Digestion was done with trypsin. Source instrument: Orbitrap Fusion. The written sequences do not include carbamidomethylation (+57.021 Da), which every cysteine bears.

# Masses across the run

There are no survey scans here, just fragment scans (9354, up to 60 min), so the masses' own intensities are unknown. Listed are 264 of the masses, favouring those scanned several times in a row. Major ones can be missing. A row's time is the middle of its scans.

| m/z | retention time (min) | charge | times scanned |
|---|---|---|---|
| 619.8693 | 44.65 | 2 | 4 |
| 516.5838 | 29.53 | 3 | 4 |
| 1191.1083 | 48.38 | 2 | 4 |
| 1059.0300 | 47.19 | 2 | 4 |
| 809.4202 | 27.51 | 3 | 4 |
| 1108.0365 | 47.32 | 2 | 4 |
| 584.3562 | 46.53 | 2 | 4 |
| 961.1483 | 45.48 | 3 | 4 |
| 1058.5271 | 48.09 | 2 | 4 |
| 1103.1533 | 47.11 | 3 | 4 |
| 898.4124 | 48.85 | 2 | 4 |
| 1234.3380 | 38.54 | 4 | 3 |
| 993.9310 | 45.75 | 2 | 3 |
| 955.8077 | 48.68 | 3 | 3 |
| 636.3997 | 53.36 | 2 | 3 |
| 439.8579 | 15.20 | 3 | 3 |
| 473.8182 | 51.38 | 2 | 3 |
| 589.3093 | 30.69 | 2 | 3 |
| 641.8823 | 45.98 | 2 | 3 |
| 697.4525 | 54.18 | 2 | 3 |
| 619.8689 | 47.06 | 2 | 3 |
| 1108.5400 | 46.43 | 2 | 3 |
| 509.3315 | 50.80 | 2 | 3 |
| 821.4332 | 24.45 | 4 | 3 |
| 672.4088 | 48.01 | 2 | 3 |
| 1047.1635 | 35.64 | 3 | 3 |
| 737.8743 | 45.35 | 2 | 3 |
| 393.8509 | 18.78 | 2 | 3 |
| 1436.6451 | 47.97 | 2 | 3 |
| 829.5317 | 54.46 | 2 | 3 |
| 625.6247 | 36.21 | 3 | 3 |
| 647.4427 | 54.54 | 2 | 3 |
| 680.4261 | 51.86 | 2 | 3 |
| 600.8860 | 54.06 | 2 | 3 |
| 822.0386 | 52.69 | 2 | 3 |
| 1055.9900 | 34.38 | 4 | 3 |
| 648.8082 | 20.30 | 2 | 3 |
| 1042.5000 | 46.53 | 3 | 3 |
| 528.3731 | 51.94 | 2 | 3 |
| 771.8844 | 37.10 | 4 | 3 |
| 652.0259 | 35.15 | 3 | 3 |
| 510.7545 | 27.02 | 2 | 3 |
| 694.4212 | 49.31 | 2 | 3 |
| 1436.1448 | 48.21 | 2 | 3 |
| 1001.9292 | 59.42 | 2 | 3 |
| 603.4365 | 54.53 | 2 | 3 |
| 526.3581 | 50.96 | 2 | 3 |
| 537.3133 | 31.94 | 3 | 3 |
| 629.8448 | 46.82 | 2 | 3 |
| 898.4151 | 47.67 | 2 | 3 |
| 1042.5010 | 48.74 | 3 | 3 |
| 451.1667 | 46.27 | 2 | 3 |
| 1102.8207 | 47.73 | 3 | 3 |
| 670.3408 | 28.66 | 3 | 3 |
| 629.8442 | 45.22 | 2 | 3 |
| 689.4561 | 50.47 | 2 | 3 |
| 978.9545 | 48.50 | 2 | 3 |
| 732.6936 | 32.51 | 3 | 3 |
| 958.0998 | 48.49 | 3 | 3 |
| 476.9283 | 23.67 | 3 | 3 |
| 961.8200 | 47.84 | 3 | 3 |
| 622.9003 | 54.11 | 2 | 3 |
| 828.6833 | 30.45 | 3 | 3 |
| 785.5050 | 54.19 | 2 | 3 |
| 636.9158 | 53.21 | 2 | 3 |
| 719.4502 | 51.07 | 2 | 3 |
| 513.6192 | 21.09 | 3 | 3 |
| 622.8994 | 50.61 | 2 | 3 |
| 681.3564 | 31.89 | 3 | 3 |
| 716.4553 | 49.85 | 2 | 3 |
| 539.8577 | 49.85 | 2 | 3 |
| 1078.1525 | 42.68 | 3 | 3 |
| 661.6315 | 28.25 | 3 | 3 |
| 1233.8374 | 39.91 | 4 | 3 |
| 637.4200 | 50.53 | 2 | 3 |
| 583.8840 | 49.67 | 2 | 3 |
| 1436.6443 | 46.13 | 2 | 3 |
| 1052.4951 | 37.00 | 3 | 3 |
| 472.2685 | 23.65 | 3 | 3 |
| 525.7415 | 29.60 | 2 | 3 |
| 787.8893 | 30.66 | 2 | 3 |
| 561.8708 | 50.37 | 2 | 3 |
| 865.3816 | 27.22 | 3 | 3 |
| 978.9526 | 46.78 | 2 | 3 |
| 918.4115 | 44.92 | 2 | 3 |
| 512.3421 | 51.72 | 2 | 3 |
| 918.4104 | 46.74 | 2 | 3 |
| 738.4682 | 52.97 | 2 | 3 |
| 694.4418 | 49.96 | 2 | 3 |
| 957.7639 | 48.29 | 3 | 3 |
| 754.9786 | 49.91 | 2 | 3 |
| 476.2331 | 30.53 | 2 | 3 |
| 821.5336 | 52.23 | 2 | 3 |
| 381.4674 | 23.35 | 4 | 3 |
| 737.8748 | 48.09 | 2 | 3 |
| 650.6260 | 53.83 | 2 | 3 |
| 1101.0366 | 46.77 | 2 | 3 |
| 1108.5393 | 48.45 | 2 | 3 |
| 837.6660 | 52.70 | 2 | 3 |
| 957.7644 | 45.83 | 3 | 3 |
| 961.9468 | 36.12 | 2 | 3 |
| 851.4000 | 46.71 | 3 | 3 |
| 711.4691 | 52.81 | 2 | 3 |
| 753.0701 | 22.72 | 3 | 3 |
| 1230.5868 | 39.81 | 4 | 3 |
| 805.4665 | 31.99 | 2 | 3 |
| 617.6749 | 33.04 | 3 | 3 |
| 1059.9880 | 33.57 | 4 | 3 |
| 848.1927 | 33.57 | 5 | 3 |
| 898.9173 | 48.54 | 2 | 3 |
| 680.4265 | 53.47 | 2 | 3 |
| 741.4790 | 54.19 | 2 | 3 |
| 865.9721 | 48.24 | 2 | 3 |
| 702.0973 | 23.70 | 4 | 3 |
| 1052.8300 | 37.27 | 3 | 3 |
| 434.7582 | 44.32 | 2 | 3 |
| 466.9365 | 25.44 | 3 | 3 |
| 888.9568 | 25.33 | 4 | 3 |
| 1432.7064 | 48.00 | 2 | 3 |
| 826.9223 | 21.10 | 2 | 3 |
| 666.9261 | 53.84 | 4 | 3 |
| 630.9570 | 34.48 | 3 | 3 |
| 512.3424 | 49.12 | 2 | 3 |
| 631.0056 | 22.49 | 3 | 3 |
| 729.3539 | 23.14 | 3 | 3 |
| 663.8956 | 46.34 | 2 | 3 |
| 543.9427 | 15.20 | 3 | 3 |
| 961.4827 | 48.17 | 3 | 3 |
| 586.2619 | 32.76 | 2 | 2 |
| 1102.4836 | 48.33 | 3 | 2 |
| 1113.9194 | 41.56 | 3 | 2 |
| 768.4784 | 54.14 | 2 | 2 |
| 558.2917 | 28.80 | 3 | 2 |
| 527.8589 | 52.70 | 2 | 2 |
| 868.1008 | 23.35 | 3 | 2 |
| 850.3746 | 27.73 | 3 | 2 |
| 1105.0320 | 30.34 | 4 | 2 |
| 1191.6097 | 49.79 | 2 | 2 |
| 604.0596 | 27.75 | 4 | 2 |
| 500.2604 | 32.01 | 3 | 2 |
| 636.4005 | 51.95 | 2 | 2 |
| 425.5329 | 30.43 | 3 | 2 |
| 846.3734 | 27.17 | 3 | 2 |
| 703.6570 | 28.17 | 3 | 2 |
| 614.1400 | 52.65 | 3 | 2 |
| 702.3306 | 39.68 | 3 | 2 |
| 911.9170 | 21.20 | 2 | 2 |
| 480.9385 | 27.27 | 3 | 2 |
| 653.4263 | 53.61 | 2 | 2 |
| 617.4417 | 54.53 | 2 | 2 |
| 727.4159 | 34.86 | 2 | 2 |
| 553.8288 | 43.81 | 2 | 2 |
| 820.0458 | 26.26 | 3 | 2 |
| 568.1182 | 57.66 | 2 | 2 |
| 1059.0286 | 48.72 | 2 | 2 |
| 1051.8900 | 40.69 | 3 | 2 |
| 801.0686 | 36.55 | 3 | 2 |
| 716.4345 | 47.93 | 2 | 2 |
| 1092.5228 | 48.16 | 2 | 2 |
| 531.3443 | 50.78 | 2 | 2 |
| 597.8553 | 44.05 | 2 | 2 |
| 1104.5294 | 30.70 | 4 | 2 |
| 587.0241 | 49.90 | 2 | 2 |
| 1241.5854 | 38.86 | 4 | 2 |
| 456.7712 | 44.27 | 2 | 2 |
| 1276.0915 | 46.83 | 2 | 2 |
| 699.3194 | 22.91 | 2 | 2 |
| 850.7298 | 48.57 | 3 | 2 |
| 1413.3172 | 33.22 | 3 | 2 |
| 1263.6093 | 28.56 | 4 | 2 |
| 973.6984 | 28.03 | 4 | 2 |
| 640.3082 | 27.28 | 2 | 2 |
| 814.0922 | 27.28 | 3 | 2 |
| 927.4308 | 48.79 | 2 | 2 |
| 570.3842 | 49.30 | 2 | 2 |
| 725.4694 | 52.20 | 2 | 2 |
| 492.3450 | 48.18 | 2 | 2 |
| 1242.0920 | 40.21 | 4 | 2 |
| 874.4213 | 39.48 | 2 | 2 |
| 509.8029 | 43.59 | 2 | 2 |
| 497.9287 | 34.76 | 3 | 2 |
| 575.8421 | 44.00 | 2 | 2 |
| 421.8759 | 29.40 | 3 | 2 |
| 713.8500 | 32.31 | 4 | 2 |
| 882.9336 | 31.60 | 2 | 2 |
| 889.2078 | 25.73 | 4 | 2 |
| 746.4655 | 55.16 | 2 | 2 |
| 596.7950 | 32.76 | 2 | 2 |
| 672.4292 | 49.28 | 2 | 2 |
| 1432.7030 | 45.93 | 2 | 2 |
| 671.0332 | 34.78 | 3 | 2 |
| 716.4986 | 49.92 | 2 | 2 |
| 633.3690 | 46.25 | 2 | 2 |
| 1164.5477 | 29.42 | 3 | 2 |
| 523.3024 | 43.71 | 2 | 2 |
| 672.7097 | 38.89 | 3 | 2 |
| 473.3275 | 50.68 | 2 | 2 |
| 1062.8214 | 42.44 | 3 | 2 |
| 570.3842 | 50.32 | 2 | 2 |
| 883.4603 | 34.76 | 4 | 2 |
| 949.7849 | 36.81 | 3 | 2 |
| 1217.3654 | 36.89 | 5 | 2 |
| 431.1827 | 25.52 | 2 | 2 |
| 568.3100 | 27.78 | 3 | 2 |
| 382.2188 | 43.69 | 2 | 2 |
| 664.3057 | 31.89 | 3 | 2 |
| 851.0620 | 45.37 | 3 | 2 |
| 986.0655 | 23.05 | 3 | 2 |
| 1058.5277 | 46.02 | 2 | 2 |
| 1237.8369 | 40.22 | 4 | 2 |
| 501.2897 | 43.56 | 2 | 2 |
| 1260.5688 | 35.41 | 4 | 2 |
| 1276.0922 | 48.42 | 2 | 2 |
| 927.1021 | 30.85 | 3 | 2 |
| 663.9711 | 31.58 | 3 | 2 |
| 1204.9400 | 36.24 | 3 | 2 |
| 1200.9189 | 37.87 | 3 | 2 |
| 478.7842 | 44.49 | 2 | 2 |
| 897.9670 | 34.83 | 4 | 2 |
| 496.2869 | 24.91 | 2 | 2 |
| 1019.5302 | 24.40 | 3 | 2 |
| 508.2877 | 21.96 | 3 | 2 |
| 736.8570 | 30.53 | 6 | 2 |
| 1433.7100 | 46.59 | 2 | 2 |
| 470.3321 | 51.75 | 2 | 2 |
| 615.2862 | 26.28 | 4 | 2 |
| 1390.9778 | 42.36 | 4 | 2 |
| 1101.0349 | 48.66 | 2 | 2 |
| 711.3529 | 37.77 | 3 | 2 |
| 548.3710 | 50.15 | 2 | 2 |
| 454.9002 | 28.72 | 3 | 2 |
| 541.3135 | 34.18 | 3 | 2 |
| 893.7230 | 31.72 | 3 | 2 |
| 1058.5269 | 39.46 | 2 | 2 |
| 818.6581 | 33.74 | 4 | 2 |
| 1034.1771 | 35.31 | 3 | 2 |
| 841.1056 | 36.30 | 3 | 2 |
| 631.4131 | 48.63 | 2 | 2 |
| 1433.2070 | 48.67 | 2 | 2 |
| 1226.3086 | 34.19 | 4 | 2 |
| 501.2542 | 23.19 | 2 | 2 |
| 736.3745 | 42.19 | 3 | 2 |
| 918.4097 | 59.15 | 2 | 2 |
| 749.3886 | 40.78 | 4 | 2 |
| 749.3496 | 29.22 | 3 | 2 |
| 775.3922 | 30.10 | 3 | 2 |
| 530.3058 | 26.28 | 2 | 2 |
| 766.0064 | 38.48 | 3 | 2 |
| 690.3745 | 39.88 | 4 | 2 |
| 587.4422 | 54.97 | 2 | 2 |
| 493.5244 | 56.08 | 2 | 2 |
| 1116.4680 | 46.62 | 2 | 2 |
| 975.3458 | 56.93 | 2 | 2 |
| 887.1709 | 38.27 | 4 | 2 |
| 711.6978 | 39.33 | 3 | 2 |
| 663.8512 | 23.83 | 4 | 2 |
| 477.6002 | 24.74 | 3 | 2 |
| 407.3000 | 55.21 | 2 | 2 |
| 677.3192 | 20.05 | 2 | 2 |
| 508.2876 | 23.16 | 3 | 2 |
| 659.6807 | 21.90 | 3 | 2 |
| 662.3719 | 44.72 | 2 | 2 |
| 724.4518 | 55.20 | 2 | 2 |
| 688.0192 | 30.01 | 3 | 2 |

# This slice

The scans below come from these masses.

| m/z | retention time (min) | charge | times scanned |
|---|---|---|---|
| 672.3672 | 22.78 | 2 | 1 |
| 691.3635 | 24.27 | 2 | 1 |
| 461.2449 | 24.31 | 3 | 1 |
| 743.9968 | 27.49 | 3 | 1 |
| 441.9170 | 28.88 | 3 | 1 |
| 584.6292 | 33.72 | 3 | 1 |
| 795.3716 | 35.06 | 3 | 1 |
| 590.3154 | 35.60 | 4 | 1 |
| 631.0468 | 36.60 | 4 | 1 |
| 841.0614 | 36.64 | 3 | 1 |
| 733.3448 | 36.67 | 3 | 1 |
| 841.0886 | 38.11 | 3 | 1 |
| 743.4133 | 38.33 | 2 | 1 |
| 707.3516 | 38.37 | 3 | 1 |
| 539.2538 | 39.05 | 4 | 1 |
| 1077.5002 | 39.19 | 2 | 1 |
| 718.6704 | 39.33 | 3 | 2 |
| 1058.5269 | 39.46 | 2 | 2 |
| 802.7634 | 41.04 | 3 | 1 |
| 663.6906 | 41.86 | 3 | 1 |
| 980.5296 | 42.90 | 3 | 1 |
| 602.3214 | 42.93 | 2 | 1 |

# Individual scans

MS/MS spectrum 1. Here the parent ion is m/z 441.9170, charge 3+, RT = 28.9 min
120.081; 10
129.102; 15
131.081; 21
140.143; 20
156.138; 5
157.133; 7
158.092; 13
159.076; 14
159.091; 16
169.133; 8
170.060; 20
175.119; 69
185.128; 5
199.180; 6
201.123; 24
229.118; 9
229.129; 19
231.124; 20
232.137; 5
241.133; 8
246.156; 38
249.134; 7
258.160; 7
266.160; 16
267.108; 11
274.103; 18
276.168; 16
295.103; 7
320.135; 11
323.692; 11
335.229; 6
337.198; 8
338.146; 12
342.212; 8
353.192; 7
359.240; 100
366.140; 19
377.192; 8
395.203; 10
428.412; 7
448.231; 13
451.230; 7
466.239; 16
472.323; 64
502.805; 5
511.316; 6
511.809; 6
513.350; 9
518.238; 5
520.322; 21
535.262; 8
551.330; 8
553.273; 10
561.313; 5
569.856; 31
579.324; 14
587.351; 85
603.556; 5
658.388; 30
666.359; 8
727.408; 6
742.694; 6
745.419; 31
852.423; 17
Match: KHEAISADILAR
Confidence: high, 99%
Interpreted peaks: 359.240 is y3, 587.351 is y5, 175.119 is y1, 472.323 is y4, 246.156 is y2, 745.419 is y7, 658.388 is y6, 201.123 is internal-IS, 131.081 is internal-SA-CO, 229.129 is y2-NH3, 274.103 is internal-SAD, 852.423 is b8, 466.239 is b4, 266.160 is b2, 159.076 is internal-SA, 579.324 is b5, 158.092 is y1-NH3, 448.231 is b4-H2O, 338.146 is internal-HEA, 267.108 is internal-HE, 320.135 is internal-HEA-H2O, 395.203 is b3, 229.118 is internal-DI, 342.212 is y3-NH3, 666.359 is b6, 551.330 is a5, 377.192 is b3-H2O, 451.230 is internal-HEAI, 157.133 is internal-AI-CO, 249.134 is b2-NH3, 727.408 is y7-H2O, 561.313 is b5-H2O, 185.128 is internal-AI

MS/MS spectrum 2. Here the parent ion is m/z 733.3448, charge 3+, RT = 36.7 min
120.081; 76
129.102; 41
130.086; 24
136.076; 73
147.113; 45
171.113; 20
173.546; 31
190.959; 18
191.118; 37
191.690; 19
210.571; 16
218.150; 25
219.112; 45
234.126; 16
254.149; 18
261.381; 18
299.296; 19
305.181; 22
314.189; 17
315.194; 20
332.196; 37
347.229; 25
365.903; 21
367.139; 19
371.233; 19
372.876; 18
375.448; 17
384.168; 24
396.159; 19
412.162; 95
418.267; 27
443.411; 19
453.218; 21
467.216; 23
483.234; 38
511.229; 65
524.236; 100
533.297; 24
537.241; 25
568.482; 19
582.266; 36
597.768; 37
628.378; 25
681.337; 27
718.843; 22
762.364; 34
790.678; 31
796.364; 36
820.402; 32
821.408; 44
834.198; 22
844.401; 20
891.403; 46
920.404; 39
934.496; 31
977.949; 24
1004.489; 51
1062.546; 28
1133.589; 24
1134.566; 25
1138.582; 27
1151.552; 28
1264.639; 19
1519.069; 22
Match: (pyro)-QYHVAVDHNFLENDDLSAK
Confidence: high, 99%
Interpreted peaks: 524.236 is b9++, 412.162 is b3, 120.081 is F immonium, 136.076 is Y immonium, 511.229 is b4, 1004.489 is y9, 891.403 is y8, 147.113 is y1, 129.102 is y1-H2O, 483.234 is a4, 597.768 is b10++, 582.266 is b5, 796.364 is b7, 762.364 is y7, 1151.552 is y10, 681.337 is b6, 418.267 is y4, 218.150 is y2, 384.168 is a3, 130.086 is y1-NH3, 533.297 is y5, 467.216 is b8++, 718.843 is b12++, 305.181 is y3, 171.113 is internal-VA, 844.401 is y15++, 367.139 is internal-DHN

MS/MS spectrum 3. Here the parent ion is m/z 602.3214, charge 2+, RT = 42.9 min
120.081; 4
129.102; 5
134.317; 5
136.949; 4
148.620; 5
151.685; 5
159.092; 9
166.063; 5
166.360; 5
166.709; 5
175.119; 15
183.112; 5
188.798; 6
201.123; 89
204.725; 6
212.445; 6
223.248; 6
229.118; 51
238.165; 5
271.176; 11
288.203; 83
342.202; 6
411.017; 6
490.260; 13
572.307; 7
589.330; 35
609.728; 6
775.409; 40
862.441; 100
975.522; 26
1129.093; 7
Match: DLISWVSDIR
Confidence: high, 99%
Interpreted peaks: 862.441 is y7, 201.123 is a2, 288.203 is y2, 229.118 is b2, 775.409 is y6, 589.330 is y5, 975.522 is y8, 175.119 is y1, 490.260 is y4, 271.176 is y2-NH3, 159.092 is W immonium, 572.307 is y5-NH3, 342.202 is b3

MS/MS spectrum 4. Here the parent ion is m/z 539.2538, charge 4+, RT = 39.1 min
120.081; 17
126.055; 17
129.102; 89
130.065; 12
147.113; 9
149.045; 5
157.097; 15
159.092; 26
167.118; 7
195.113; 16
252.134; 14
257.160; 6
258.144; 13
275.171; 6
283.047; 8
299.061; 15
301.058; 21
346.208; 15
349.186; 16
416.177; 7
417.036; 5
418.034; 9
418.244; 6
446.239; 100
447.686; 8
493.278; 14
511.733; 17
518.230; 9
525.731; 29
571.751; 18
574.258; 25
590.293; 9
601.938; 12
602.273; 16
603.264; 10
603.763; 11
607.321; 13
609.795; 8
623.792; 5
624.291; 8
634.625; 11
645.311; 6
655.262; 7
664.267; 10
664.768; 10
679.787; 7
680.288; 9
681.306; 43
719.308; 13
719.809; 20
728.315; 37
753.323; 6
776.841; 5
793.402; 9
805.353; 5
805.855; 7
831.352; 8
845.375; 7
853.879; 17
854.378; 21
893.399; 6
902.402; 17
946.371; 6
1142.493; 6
Match: GVPPPPGPPSEPVDWNFAQK plus a calcium ion in place of two protons (+37.947 Da), site not determined
Confidence: fairly high, 90%
Interpreted peaks: 446.239 is internal-PPPPG, 129.102 is a2, 728.315 is y12++, 159.092 is W immonium, 854.378 is y15++ M+1, 719.809 is y12-H2O++ M+1, 571.751 is y9++, 120.081 is F immonium, 902.402 is y16++, 853.879 is y15++, 349.186 is internal-PPPG, 195.113 is internal-PP, 157.097 is b2, 346.208 is y3, 252.134 is internal-PPG, 493.278 is y4, 607.321 is y5, 258.144 is y2-NH3, 719.308 is y12-H2O++, 590.293 is y5-NH3, 793.402 is y6, 680.288 is y11++ M+1, 147.113 is y1, 167.118 is internal-PP-CO, 805.855 is y14++ M+1, 679.787 is y11++, 275.171 is y2, 257.160 is y2-H2O, 1142.493 is y9, 893.399 is y16-H2O++, 946.371 is y7, 805.353 is y14++, 776.841 is y13++

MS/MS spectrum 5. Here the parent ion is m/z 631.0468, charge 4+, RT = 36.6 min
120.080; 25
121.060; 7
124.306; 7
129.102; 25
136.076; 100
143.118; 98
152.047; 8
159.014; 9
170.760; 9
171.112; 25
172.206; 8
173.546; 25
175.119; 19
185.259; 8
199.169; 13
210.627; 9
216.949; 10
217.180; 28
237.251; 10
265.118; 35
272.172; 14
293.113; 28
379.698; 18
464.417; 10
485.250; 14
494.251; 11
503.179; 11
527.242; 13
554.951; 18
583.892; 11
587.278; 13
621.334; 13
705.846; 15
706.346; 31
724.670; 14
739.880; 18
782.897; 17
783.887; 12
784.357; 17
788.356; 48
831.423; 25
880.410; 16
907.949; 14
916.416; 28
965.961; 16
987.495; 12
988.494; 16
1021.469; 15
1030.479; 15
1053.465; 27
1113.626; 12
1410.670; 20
Match: AVYEEDFEKPFLHQSSEFYR
Confidence: fairly high, 90%
Interpreted peaks: 136.076 is Y immonium, 143.118 is a2, 788.356 is y6, 265.118 is internal-YE-CO, 916.416 is y7, 293.113 is internal-YE, 1053.465 is y8, 120.080 is F immonium, 171.112 is b2, 1410.670 is y11, 175.119 is y1, 784.357 is y18+++, 1021.469 is y16-NH3++, 705.846 is y11++, 485.250 is y3, 907.949 is y14++, 527.242 is y8++

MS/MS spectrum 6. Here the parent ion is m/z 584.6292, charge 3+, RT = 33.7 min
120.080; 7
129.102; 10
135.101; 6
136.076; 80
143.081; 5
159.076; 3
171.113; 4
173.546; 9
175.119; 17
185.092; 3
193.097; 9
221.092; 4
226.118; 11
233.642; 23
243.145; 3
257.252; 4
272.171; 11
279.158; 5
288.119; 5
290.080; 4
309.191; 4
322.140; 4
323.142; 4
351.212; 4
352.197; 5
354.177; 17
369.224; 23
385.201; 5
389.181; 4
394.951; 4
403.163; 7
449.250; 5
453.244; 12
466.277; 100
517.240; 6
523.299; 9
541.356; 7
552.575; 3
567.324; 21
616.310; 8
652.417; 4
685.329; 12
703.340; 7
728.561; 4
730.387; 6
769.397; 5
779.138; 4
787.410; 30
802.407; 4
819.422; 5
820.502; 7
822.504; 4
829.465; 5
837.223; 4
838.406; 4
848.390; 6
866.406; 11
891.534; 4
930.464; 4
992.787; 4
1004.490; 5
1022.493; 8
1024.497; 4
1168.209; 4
Match: YPQQVSYVGYTPPPR
Confidence: high, 99%
Interpreted peaks: 466.277 is y4, 136.076 is Y immonium, 787.410 is y7, 233.642 is y4++, 369.224 is y3, 567.324 is y5, 354.177 is internal-PQQ, 175.119 is y1, 453.244 is internal-PQQV, 685.329 is b6-H2O, 866.406 is b7, 226.118 is internal-PQ, 272.171 is y2, 193.097 is internal-GY-CO, 616.310 is b5, 1022.493 is b9, 703.340 is b6, 517.240 is b4, 848.390 is b7-H2O, 730.387 is y6, 769.397 is y7-H2O, 1004.490 is b9-H2O, 352.197 is y3-NH3, 385.201 is y7-H2O++, 449.250 is y4-NH3, 838.406 is a7, 351.212 is y3-H2O, 389.181 is b3, 221.092 is internal-GY, 322.140 is internal-GYT

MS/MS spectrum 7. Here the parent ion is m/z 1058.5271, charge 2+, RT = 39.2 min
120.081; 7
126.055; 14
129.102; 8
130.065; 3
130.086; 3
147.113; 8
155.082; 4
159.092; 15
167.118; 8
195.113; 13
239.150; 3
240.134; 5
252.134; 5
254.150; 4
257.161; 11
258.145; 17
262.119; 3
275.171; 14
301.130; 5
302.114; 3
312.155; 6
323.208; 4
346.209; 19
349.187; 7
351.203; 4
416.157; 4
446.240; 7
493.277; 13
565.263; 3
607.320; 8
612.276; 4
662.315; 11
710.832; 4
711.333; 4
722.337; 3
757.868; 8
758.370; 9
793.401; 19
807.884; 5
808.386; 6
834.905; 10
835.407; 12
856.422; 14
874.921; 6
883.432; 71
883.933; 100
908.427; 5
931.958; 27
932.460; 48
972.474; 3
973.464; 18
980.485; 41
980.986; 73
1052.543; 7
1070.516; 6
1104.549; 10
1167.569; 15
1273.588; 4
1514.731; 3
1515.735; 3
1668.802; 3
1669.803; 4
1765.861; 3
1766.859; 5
Against scan 4, the neutral mass is about 37.95 Da lighter. Recurring here: scan 4's y1, y2, y3, y4, y5 and y6. Shifted by that mass, divided by the ion's charge: scan 4's y7 to 908.427, y9 to 1104.549, y13++ to 757.868, y15++ to 834.905, y16++ to 883.432.
Match: GVPPPPGPPSEPVDWNFAQK
Confidence: high, 99%
Interpreted peaks: 883.933 is y16++ M+1, 980.986 is y18++ M+1, 883.432 is y16++, 932.460 is y17++ M+1, 980.485 is y18++, 931.958 is y17++, 346.209 is y3, 793.401 is y6, 258.145 is y2-NH3, 159.092 is W immonium, 275.171 is y2, 493.277 is y4, 195.113 is internal-PP, 835.407 is y15++ M+1, 257.161 is y2-H2O, 1104.549 is y9, 834.905 is y15++, 758.370 is y13++ M+1, 757.868 is y13++, 129.102 is a2, 607.320 is y5, 167.118 is internal-PP-CO, 147.113 is y1, 120.081 is F immonium, 446.240 is internal-PPPPG, 349.187 is internal-PPPG, 874.921 is y16-NH3++, 312.155 is internal-PVD, 252.134 is internal-PPG, 301.130 is internal-WN, 1766.859 is y16 M+1, 908.427 is y7, 323.208 is a4, 254.150 is b3, 1669.803 is y15 M+1, 612.276 is internal-PVDWN, 416.157 is internal-DWN, 155.082 is internal-PG, 351.203 is b4, 302.114 is internal-DW, 1668.802 is y15, 1765.861 is y16, 1515.735 is y13 M+1, 262.119 is internal-NF, 565.263 is internal-PGPPSE, 130.086 is y1-NH3, 1514.731 is y13

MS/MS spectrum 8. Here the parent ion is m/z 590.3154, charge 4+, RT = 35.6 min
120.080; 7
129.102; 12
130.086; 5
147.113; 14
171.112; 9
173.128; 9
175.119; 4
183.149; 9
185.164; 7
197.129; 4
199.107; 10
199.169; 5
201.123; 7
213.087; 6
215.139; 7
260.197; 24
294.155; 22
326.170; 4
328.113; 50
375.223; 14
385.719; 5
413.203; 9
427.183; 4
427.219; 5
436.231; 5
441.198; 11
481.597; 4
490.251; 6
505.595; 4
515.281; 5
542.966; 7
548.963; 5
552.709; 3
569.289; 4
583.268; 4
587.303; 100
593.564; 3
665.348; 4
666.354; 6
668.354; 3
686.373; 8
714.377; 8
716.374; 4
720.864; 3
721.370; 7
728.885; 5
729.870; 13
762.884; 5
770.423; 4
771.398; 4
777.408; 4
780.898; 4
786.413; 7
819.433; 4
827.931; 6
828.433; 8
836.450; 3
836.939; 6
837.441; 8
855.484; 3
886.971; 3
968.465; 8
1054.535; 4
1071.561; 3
Match: TPIDKNTFHKFEITVPDDLK
Confidence: high, 99%
Interpreted peaks: 587.303 is y5, 328.113 is internal-PDD, 260.197 is y2, 294.155 is y5++, 147.113 is y1, 375.223 is y3, 729.870 is b12++, 129.102 is y1-H2O, 441.198 is internal-PDDL, 199.107 is b2, 413.203 is internal-TVPD, 171.112 is a2, 173.128 is internal-TV-CO, 828.433 is b14-H2O++ M+1, 686.373 is y6, 837.441 is b14++ M+1, 120.080 is F immonium, 786.413 is b13++, 215.139 is internal-IT, 201.123 is internal-TV, 836.939 is b14++, 213.087 is internal-PD, 827.931 is b14-H2O++, 490.251 is y4, 515.281 is y9++, 427.219 is b4, 130.086 is y1-NH3, 665.348 is b11++, 1054.535 is b9, 777.408 is b13-H2O++, 427.183 is internal-VPDD, 326.170 is internal-PID, 197.129 is internal-VP, 569.289 is y5-H2O, 720.864 is b12-H2O++, 1071.561 is y18-H2O++

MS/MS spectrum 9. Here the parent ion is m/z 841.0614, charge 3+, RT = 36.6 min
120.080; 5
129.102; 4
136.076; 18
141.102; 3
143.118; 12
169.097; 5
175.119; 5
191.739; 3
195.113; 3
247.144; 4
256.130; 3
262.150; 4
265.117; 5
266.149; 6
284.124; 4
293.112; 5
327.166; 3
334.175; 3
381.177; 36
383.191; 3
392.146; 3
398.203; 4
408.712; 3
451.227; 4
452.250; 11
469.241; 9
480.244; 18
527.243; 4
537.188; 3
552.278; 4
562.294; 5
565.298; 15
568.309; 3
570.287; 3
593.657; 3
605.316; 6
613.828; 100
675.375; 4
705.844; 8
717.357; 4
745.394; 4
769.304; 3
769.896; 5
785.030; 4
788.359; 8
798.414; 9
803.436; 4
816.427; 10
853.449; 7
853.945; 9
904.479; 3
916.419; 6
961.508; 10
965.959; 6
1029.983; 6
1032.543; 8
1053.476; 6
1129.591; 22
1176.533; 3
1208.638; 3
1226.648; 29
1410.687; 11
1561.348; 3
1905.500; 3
The same neutral mass as scan 5, in a different charge state and at about the same time. Shared peaks include scan 5's y1, y6, y7, y8, y8++, y11 and y11++.
Match: AVYEEDFEKPFLHQSSEFYR
Confidence: fairly high, 90%
Interpreted peaks: 136.076 is Y immonium, 143.118 is a2, 1410.687 is y11, 705.844 is y11++, 788.359 is y6, 1029.983 is y16++, 916.419 is y7, 1053.476 is y8, 175.119 is y1, 120.080 is F immonium, 769.896 is y12++, 527.243 is y8++, 334.175 is b3

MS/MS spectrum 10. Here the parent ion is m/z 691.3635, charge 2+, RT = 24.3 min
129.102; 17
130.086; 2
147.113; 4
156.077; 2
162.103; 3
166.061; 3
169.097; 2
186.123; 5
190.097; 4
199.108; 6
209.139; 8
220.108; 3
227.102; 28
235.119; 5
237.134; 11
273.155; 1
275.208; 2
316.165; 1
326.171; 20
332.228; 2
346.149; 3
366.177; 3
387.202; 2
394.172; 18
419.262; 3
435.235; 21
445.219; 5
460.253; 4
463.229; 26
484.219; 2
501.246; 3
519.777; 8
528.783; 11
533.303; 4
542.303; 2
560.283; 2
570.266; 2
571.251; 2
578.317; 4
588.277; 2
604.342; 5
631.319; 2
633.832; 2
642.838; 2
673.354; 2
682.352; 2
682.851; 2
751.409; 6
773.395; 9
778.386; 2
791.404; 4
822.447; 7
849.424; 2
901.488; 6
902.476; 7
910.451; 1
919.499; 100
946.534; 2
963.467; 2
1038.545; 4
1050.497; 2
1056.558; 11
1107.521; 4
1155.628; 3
Match: PEVHPAFANSGKK
Confidence: high, 99%
Interpreted peaks: 919.499 is y9, 227.102 is b2, 463.229 is b4, 435.235 is a4, 326.171 is b3, 129.102 is y1-H2O, 528.783 is y10++, 237.134 is internal-VH, 1056.558 is y10, 519.777 is y10-H2O++, 209.139 is internal-VH-CO, 822.447 is y8, 902.476 is y9-NH3, 199.108 is a2, 751.409 is y7, 901.488 is y9-H2O, 186.123 is internal-GK, 445.219 is b4-H2O, 235.119 is internal-HP, 604.342 is y6, 1107.521 is b11, 533.303 is y5, 147.113 is y1, 578.317 is y11++, 1038.545 is y10-H2O, 460.253 is y9++, 419.262 is y4, 366.177 is internal-EVH, 1155.628 is y11, 501.246 is internal-PAFAN, 642.838 is y12++, 387.202 is internal-PAFA, 682.851 is parent-NH3++, 130.086 is y1-NH3, 631.319 is b6, 588.277 is internal-PAFANS, 963.467 is b9, 275.208 is y2, 332.228 is y3, 849.424 is b8, 1050.497 is b10, 560.283 is b5, 778.386 is b7, 169.097 is internal-PA, 633.832 is y12-H2O++, 273.155 is internal-SGK, 316.165 is b6++

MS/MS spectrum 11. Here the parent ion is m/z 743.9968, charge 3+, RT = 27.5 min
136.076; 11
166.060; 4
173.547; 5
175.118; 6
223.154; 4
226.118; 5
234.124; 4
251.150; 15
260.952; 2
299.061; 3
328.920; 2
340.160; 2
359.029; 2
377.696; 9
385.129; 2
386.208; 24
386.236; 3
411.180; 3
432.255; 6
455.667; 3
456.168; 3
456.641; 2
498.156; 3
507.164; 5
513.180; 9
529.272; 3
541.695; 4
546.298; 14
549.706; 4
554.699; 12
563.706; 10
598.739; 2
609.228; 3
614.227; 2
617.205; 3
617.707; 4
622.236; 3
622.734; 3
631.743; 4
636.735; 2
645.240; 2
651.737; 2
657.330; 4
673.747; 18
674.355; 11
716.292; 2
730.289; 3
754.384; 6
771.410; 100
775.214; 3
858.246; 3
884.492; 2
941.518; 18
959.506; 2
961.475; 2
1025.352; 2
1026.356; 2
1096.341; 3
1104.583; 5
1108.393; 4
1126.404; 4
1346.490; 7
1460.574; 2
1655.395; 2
Match: LHCSHCDDTYGLPQNGTVR
Confidence: high, 99%
Interpreted peaks: 771.410 is y7, 386.208 is y7++, 941.518 is y9, 673.747 is b11++, 251.150 is b2, 546.298 is y5, 554.699 is b9-H2O++, 674.355 is y6, 136.076 is Y immonium, 563.706 is b9++, 377.696 is y7-NH3++, 513.180 is b8++, 1346.490 is b11, 175.118 is y1, 432.255 is y4, 754.384 is y7-NH3, 226.118 is internal-PQ, 1104.583 is y10, 1108.393 is b9-H2O, 223.154 is a2, 1126.404 is b9, 657.330 is y6-NH3, 730.289 is b12++, 529.272 is y5-NH3, 411.180 is b3, 456.168 is b7++ M+1, 455.667 is b7++, 1026.356 is b8 M+1, 645.240 is b10++, 340.160 is internal-PQN, 385.129 is internal-HCS, 1025.352 is b8, 884.492 is y8

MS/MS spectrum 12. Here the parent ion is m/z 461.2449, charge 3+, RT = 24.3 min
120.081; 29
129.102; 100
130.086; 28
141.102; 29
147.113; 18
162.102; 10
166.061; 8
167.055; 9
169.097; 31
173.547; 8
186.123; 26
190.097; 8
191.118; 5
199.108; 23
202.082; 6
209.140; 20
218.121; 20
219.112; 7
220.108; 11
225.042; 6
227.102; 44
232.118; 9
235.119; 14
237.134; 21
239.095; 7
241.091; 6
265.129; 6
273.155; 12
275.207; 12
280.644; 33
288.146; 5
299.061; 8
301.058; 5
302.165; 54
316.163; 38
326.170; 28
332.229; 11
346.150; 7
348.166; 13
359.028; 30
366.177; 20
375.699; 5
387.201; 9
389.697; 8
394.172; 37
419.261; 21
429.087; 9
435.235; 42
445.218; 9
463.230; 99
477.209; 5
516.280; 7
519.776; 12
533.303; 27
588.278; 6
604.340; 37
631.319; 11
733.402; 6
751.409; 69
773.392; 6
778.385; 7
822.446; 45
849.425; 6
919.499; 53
Same neutral mass as scan 10, at another charge and at about the same time. Shared peaks include scan 10's y2, y3, y4, y5, y6, y7, y8 and y9.
Match: PEVHPAFANSGKK
Confidence: high, 99%
Interpreted peaks: 129.102 is y1-H2O, 463.230 is b4, 751.409 is y7, 919.499 is y9, 822.446 is y8, 227.102 is b2, 435.235 is a4, 316.163 is b6++, 604.340 is y6, 280.644 is b5++, 169.097 is internal-PA, 141.102 is internal-PA-CO, 120.081 is F immonium, 130.086 is y1-NH3, 326.170 is b3, 533.303 is y5, 186.123 is internal-GK, 199.108 is a2, 237.134 is internal-VH, 419.261 is y4, 366.177 is internal-EVH, 209.140 is internal-VH-CO, 147.113 is y1, 235.119 is internal-HP, 348.166 is internal-EVH-H2O, 275.207 is y2, 273.155 is internal-SGK, 519.776 is y10-H2O++, 332.229 is y3, 631.319 is b6, 387.201 is internal-PAFA, 232.118 is b4++, 445.218 is b4-H2O, 389.697 is b7++, 778.385 is b7, 516.280 is y5-NH3, 219.112 is internal-AF, 202.082 is internal-NS, 733.402 is y7-H2O, 588.278 is internal-PAFANS, 849.425 is b8, 191.118 is internal-AF-CO

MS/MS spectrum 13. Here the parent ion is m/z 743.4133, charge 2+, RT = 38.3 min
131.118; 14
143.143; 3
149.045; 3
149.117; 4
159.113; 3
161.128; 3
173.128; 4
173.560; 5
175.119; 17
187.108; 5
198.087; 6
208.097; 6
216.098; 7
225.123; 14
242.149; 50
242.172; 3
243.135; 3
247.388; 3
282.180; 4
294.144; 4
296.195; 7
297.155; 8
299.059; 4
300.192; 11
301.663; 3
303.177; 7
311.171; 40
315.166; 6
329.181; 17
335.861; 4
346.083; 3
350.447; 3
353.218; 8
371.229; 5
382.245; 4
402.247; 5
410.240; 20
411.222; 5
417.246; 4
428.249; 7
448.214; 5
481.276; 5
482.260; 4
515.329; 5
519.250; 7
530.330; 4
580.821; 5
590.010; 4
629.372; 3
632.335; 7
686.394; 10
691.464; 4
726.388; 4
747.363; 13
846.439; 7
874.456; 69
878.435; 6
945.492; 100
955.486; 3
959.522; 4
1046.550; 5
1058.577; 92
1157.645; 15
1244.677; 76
Match: IQSVLAMGGNLVQR
Confidence: high, 99%
Interpreted peaks: 945.492 is y9, 1058.577 is y10, 1244.677 is y12, 874.456 is y8, 242.149 is b2, 311.171 is b3-H2O, 410.240 is b4-H2O, 329.181 is b3, 175.119 is y1, 1157.645 is y11, 225.123 is b2-NH3, 300.192 is internal-SVL, 686.394 is y6, 297.155 is internal-QSV-H2O, 216.098 is internal-QS, 428.249 is b4, 303.177 is y2, 315.166 is internal-QSV, 198.087 is internal-QS-H2O, 515.329 is y4, 411.222 is b4-NH3, 371.229 is internal-SVLA, 187.108 is internal-SV, 402.247 is y3, 282.180 is internal-SVL-H2O, 726.388 is b7-NH3, 629.372 is y5, 159.113 is internal-SV-CO

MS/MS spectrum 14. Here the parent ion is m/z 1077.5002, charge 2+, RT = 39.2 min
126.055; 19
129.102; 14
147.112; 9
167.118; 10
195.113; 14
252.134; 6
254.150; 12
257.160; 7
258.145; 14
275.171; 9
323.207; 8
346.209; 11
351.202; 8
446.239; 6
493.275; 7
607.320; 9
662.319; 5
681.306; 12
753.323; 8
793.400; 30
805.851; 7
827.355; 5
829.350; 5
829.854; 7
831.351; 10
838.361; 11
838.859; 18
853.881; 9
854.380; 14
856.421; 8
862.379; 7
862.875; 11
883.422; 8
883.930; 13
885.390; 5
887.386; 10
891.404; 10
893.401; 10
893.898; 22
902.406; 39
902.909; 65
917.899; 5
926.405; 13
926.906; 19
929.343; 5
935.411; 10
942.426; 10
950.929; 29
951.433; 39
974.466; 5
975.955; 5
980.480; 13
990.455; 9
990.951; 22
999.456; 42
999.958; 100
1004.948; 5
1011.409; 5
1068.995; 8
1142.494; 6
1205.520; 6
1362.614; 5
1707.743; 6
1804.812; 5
The same neutral mass as scan 4, in a different charge state and at about the same time. Recurring here: scan 4's y2, y3, y4, y5, y6, y9, y15++ and y16++.
Match: GVPPPPGPPSEPVDWNFAQK, carrying a calcium ion in place of two protons (+37.947 Da) at an undetermined site
Confidence: fairly high, 90%
Interpreted peaks: 902.909 is y16++ M+1, 999.456 is y18++, 902.406 is y16++, 951.433 is y17++ M+1, 793.400 is y6, 950.929 is y17++, 893.898 is y16-NH3++, 990.951 is y18-NH3++, 258.145 is y2-NH3, 129.102 is a2, 854.380 is y15++ M+1, 254.150 is b3, 346.209 is y3, 893.401 is y16-H2O++, 942.426 is y17-NH3++, 607.320 is y5, 990.455 is y18-H2O++, 147.112 is y1, 275.171 is y2, 853.881 is y15++, 323.207 is a4, 351.202 is b4, 1068.995 is parent-NH3++, 493.275 is y4, 257.160 is y2-H2O, 446.239 is internal-PPPPG, 252.134 is internal-PPG, 1142.494 is y9, 929.343 is y7-NH3

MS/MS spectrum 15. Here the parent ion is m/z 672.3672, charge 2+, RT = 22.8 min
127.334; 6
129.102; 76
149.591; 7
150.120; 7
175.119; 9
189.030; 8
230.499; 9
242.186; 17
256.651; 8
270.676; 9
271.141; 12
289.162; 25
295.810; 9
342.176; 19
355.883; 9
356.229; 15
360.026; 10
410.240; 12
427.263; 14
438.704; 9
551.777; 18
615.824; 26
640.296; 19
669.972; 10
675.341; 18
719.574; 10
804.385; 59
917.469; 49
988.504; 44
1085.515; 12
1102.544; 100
Match: LKNAIEEKENR
Confidence: high, 99%
Interpreted peaks: 1102.544 is y9, 804.385 is y6, 917.469 is y7, 988.504 is y8, 615.824 is y10++, 289.162 is y2, 551.777 is y9++, 675.341 is y5, 242.186 is b2, 356.229 is b3, 427.263 is b4, 1085.515 is y9-NH3, 410.240 is b4-NH3, 270.676 is b5++, 175.119 is y1

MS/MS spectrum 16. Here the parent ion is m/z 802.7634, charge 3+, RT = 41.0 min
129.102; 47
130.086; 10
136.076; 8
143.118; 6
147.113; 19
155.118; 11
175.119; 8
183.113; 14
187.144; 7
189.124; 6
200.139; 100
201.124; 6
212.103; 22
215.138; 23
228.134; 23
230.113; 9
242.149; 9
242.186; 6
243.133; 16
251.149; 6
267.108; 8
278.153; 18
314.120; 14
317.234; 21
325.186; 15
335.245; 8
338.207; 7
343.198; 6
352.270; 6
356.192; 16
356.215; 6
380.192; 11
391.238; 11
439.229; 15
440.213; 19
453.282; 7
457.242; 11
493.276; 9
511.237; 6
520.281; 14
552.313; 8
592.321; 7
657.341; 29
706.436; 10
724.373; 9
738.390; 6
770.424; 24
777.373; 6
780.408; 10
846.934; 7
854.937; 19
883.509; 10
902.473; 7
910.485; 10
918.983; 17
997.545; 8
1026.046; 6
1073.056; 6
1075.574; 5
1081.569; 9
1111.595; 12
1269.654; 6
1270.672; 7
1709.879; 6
Match: NLQTIKPNLDSANNLLHEIMK
Confidence: high, 99%
Interpreted peaks: 200.139 is a2, 129.102 is y1-H2O, 657.341 is y5, 770.424 is y6, 228.134 is b2, 215.138 is internal-TI, 212.103 is internal-PN, 854.937 is y15++, 440.213 is b4-NH3, 147.113 is y1, 278.153 is y2, 918.983 is y16++, 243.133 is internal-EI, 356.192 is b3, 439.229 is b4-H2O, 325.186 is internal-PNL, 520.281 is y4, 1111.595 is y9, 457.242 is b4, 391.238 is y3, 380.192 is internal-LHE, 130.086 is y1-NH3, 910.485 is y16-NH3++, 883.509 is y7, 230.113 is internal-QT, 493.276 is internal-LLHE, 242.149 is internal-LQ, 1081.569 is y19-NH3++, 552.313 is b5-H2O, 997.545 is y8, 267.108 is internal-HE, 187.144 is internal-TI-CO, 453.282 is internal-IKPN, 242.186 is internal-IK, 1026.046 is y18++, 343.198 is internal-LQT, 511.237 is internal-HEIM, 1269.654 is y11, 251.149 is internal-LH

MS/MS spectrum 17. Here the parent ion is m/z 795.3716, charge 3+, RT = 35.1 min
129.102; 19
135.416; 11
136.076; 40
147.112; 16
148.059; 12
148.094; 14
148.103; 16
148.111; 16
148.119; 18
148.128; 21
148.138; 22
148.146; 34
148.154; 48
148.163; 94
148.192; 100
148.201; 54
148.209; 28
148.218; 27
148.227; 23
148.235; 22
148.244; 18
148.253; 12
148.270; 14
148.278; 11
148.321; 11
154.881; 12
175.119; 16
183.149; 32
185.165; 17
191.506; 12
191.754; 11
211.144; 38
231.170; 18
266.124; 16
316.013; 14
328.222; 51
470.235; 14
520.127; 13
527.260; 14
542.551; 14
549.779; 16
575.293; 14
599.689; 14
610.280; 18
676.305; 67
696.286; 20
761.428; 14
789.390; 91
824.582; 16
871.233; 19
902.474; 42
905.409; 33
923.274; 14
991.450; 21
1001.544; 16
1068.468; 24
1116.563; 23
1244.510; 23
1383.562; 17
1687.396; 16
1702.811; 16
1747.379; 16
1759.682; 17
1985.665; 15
Match: RFEENILVDEAYTN(-nh3)YGQPDK
Confidence: very low, 20%
Not ruled out: RFEENILVDEAYTNYGQ(-nh3)PDK (very low, 15%); another sequence or form (medium, 65%)
These differ only in where the modification sits.
Interpreted peaks for the first candidate: 789.390 is b6, 676.305 is b5, 902.474 is b7, 136.076 is Y immonium, 905.409 is y8, 1068.468 is y9, 1116.563 is b9, 129.102 is y1-H2O, 1383.562 is y12, 147.112 is y1, 1001.544 is b8, 549.779 is b9-H2O++

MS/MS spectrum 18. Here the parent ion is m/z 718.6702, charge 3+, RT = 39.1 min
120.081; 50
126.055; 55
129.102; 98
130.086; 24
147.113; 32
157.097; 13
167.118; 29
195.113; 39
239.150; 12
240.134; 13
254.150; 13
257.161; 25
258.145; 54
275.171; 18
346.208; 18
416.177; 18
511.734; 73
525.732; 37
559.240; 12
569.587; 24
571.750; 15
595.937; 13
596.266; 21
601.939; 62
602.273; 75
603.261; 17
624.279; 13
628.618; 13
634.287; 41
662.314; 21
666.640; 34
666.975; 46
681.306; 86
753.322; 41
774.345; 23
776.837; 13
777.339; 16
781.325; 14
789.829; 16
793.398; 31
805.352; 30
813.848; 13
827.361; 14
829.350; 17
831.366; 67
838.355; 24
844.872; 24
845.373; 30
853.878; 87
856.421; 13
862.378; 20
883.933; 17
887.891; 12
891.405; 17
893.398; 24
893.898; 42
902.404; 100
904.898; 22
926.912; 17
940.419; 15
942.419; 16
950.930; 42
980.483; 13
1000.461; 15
The same neutral mass as scan 4, at another charge and at about the same time. A modification may sit on another residue here, which would move the fragments between the two sites. Recurring here: scan 4's y1, y2, y3, y6, y13++, y14++, y15++ and y16++.
Match: GVPPPPGPPSEPVDWNFAQK plus a calcium ion in place of two protons (+37.947 Da), site not determined
Confidence: fairly high, 90%
Interpreted peaks: 902.404 is y16++, 129.102 is a2, 853.878 is y15++, 258.145 is y2-NH3, 120.081 is F immonium, 666.975 is y18+++ M+1, 950.930 is y17++, 893.898 is y16-NH3++, 634.287 is y17+++, 666.640 is y18+++, 147.113 is y1, 793.398 is y6, 845.373 is y15-H2O++ M+1, 805.352 is y14++, 257.161 is y2-H2O, 130.086 is y1-NH3, 893.398 is y16-H2O++, 844.872 is y15-H2O++, 275.171 is y2, 346.208 is y3, 891.405 is y7-NH3, 777.339 is y13++ M+1, 942.419 is y17-NH3++, 157.097 is b2, 776.837 is y13++, 254.150 is b3

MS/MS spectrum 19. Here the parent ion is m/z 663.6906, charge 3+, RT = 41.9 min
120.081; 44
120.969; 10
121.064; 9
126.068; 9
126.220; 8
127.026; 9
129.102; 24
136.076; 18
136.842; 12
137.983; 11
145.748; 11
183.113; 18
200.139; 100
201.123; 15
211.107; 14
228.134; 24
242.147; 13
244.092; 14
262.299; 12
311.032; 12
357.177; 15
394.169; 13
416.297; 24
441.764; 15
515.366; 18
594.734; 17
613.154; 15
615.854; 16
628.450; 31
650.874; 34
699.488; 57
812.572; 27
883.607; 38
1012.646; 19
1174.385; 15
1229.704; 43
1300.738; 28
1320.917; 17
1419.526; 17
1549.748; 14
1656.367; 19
Match: NLENAFAGCEALALVLKR
Confidence: high, 99%
Interpreted peaks: 200.139 is a2, 699.488 is y6, 120.081 is F immonium, 1229.704 is y11, 883.607 is y8, 650.874 is y12++, 628.450 is y5, 1300.738 is y12, 812.572 is y7, 228.134 is b2, 416.297 is y3, 1012.646 is y9, 515.366 is y4, 357.177 is b3, 244.092 is internal-EN, 211.107 is b2-NH3

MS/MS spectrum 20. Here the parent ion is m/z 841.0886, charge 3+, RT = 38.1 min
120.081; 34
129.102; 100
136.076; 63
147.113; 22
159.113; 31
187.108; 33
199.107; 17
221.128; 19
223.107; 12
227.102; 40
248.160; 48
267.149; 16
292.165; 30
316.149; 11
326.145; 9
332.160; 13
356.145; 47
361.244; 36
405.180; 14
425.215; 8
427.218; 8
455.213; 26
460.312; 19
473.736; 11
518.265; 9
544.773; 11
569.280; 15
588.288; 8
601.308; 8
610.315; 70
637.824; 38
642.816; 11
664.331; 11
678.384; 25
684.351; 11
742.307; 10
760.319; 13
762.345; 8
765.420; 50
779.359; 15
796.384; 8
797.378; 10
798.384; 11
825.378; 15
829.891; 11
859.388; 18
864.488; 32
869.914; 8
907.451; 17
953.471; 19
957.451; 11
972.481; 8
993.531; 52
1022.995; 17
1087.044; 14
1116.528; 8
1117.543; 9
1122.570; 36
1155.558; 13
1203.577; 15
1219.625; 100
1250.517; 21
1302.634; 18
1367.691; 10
Match: VSYKGEDKTFFPEEVSSMVLTK
Confidence: high, 99%
Interpreted peaks: 1219.625 is y11, 129.102 is y1-H2O, 610.315 is y11++, 136.076 is Y immonium, 993.531 is y9, 765.420 is y7, 248.160 is y2, 356.145 is internal-PEE, 227.102 is internal-PE, 361.244 is y3, 1122.570 is y10, 120.081 is F immonium, 187.108 is b2, 864.488 is y8, 159.113 is a2, 292.165 is internal-YK, 455.213 is internal-PEEV, 678.384 is y6, 147.113 is y1, 460.312 is y4, 1302.634 is b11, 199.107 is internal-PE-CO, 907.451 is b8, 779.359 is b7, 569.280 is b10-H2O++, 405.180 is internal-VSSM, 332.160 is b3-H2O, 1155.558 is b10, 316.149 is internal-EVS, 642.816 is b11-H2O++, 957.451 is b17-NH3++, 664.331 is b6, 518.265 is b5-NH3, 601.308 is y11-H2O++, 869.914 is b15-H2O++

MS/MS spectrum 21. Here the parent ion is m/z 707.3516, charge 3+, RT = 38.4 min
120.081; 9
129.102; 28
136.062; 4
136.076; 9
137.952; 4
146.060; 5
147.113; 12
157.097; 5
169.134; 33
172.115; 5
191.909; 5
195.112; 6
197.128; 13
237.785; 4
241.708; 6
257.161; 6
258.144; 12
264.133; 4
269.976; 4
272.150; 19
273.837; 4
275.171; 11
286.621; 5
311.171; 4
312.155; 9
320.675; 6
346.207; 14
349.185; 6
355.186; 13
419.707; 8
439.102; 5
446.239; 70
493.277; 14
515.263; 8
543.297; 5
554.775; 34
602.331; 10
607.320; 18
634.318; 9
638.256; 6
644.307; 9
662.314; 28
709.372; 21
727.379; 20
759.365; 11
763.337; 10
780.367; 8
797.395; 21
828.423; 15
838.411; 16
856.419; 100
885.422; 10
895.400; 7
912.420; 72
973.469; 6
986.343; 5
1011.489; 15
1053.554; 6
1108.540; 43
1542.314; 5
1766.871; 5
Compared with scan 7, this peptide measures about 3.99 Da heavier. Shared peaks include scan 7's y1, y2, y3, y4 and y5. Shifted by that mass, divided by the ion's charge: scan 7's y6 to 797.395, y7 to 912.420, y9 to 1108.540, y16++ to 885.422.
Match: GVPPPPGPPSEPVDW(kyn)NFAQK
Confidence: fairly high, 90%
Interpreted peaks: 912.420 is y7, 446.239 is internal-PPPPG, 1108.540 is y9, 554.775 is y9++, 129.102 is a2, 797.395 is y6, 607.320 is y5, 1011.489 is y8, 346.207 is y3, 493.277 is y4, 147.113 is y1, 258.144 is y2-NH3, 275.171 is y2, 885.422 is y16++, 763.337 is internal-PVDW(kyn)NF, 602.331 is b7, 120.081 is F immonium, 312.155 is internal-PVD, 780.367 is y6-NH3, 895.400 is y7-NH3, 257.161 is y2-H2O, 349.185 is internal-PPPG, 973.469 is y18-H2O++, 157.097 is b2

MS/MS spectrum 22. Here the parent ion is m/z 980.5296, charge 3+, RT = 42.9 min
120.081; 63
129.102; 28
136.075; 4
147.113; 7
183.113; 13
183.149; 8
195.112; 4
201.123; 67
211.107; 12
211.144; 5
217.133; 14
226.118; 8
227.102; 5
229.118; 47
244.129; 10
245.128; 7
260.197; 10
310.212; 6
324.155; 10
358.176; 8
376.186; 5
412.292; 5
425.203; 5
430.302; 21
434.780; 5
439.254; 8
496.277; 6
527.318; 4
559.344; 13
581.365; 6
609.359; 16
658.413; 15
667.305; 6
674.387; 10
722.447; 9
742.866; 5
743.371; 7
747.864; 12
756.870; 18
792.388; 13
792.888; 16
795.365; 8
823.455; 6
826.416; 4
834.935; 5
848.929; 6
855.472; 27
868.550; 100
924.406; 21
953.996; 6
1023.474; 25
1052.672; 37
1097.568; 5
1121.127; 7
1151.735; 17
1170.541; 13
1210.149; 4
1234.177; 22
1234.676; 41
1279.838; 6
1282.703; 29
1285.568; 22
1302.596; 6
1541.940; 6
Match: EVFPPETNQQEVFDKVALPIVEGLIK
Confidence: high, 99%
Interpreted peaks: 868.550 is y8, 201.123 is a2, 120.081 is F immonium, 229.118 is b2, 1234.676 is y22++ M+1, 1052.672 is y10, 1282.703 is y23++, 129.102 is y1-H2O, 855.472 is y23+++, 1234.177 is y22++, 430.302 is y4, 1151.735 is y11, 609.359 is internal-PIVEGL, 658.413 is y6, 217.133 is internal-FP-CO, 559.344 is y5, 1170.541 is b10, 211.107 is b2-H2O, 324.155 is internal-PPE, 260.197 is y2, 244.129 is internal-DK, 358.176 is b3-H2O, 439.254 is internal-PIVE, 183.149 is internal-LP-CO, 1121.127 is y20++, 147.113 is y1, 245.128 is internal-FP, 667.305 is internal-PPETNQ, 310.212 is internal-PIV, 496.277 is internal-PIVEG, 1541.940 is y14, 1279.838 is y12, 227.102 is internal-PE, 211.144 is internal-LP, 412.292 is y4-H2O, 434.780 is y8++, 425.203 is internal-PPET, 376.186 is b3, 195.112 is internal-PP

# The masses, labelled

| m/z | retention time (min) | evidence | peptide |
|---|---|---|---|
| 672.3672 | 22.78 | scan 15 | LKNAIEEKENR |
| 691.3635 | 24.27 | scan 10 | PEVHPAFANSGKK |
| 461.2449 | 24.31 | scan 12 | PEVHPAFANSGKK |
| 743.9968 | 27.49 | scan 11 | LHCSHCDDTYGLPQNGTVR |
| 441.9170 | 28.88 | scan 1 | KHEAISADILAR |
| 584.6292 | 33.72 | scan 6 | YPQQVSYVGYTPPPR |
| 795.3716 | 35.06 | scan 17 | RFEENILVDEAYTN(-nh3)YGQPDK (only a guess) |
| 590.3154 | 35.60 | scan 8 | TPIDKNTFHKFEITVPDDLK |
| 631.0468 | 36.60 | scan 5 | AVYEEDFEKPFLHQSSEFYR |
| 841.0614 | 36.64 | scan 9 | AVYEEDFEKPFLHQSSEFYR |
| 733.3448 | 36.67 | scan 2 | (pyro)-QYHVAVDHNFLENDDLSAK |
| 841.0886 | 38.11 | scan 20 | VSYKGEDKTFFPEEVSSMVLTK |
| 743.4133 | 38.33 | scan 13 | IQSVLAMGGNLVQR |
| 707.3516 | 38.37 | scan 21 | GVPPPPGPPSEPVDW(kyn)NFAQK |
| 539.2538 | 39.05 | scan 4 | GVPPPPGPPSEPVDWNFAQK plus a calcium ion in place of two protons (+37.947 Da), site not determined |
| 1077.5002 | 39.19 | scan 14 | GVPPPPGPPSEPVDWNFAQK and a calcium ion in place of two protons (+37.947 Da), position not fixed by the fragments |
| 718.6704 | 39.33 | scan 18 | GVPPPPGPPSEPVDWNFAQK, carrying a calcium ion in place of two protons (+37.947 Da) at an undetermined site |
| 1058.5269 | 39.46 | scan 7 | GVPPPPGPPSEPVDWNFAQK |
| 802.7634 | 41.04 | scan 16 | NLQTIKPNLDSANNLLHEIMK |
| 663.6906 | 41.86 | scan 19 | NLENAFAGCEALALVLKR |
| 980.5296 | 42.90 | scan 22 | EVFPPETNQQEVFDKVALPIVEGLIK |
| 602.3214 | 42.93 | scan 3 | DLISWVSDIR |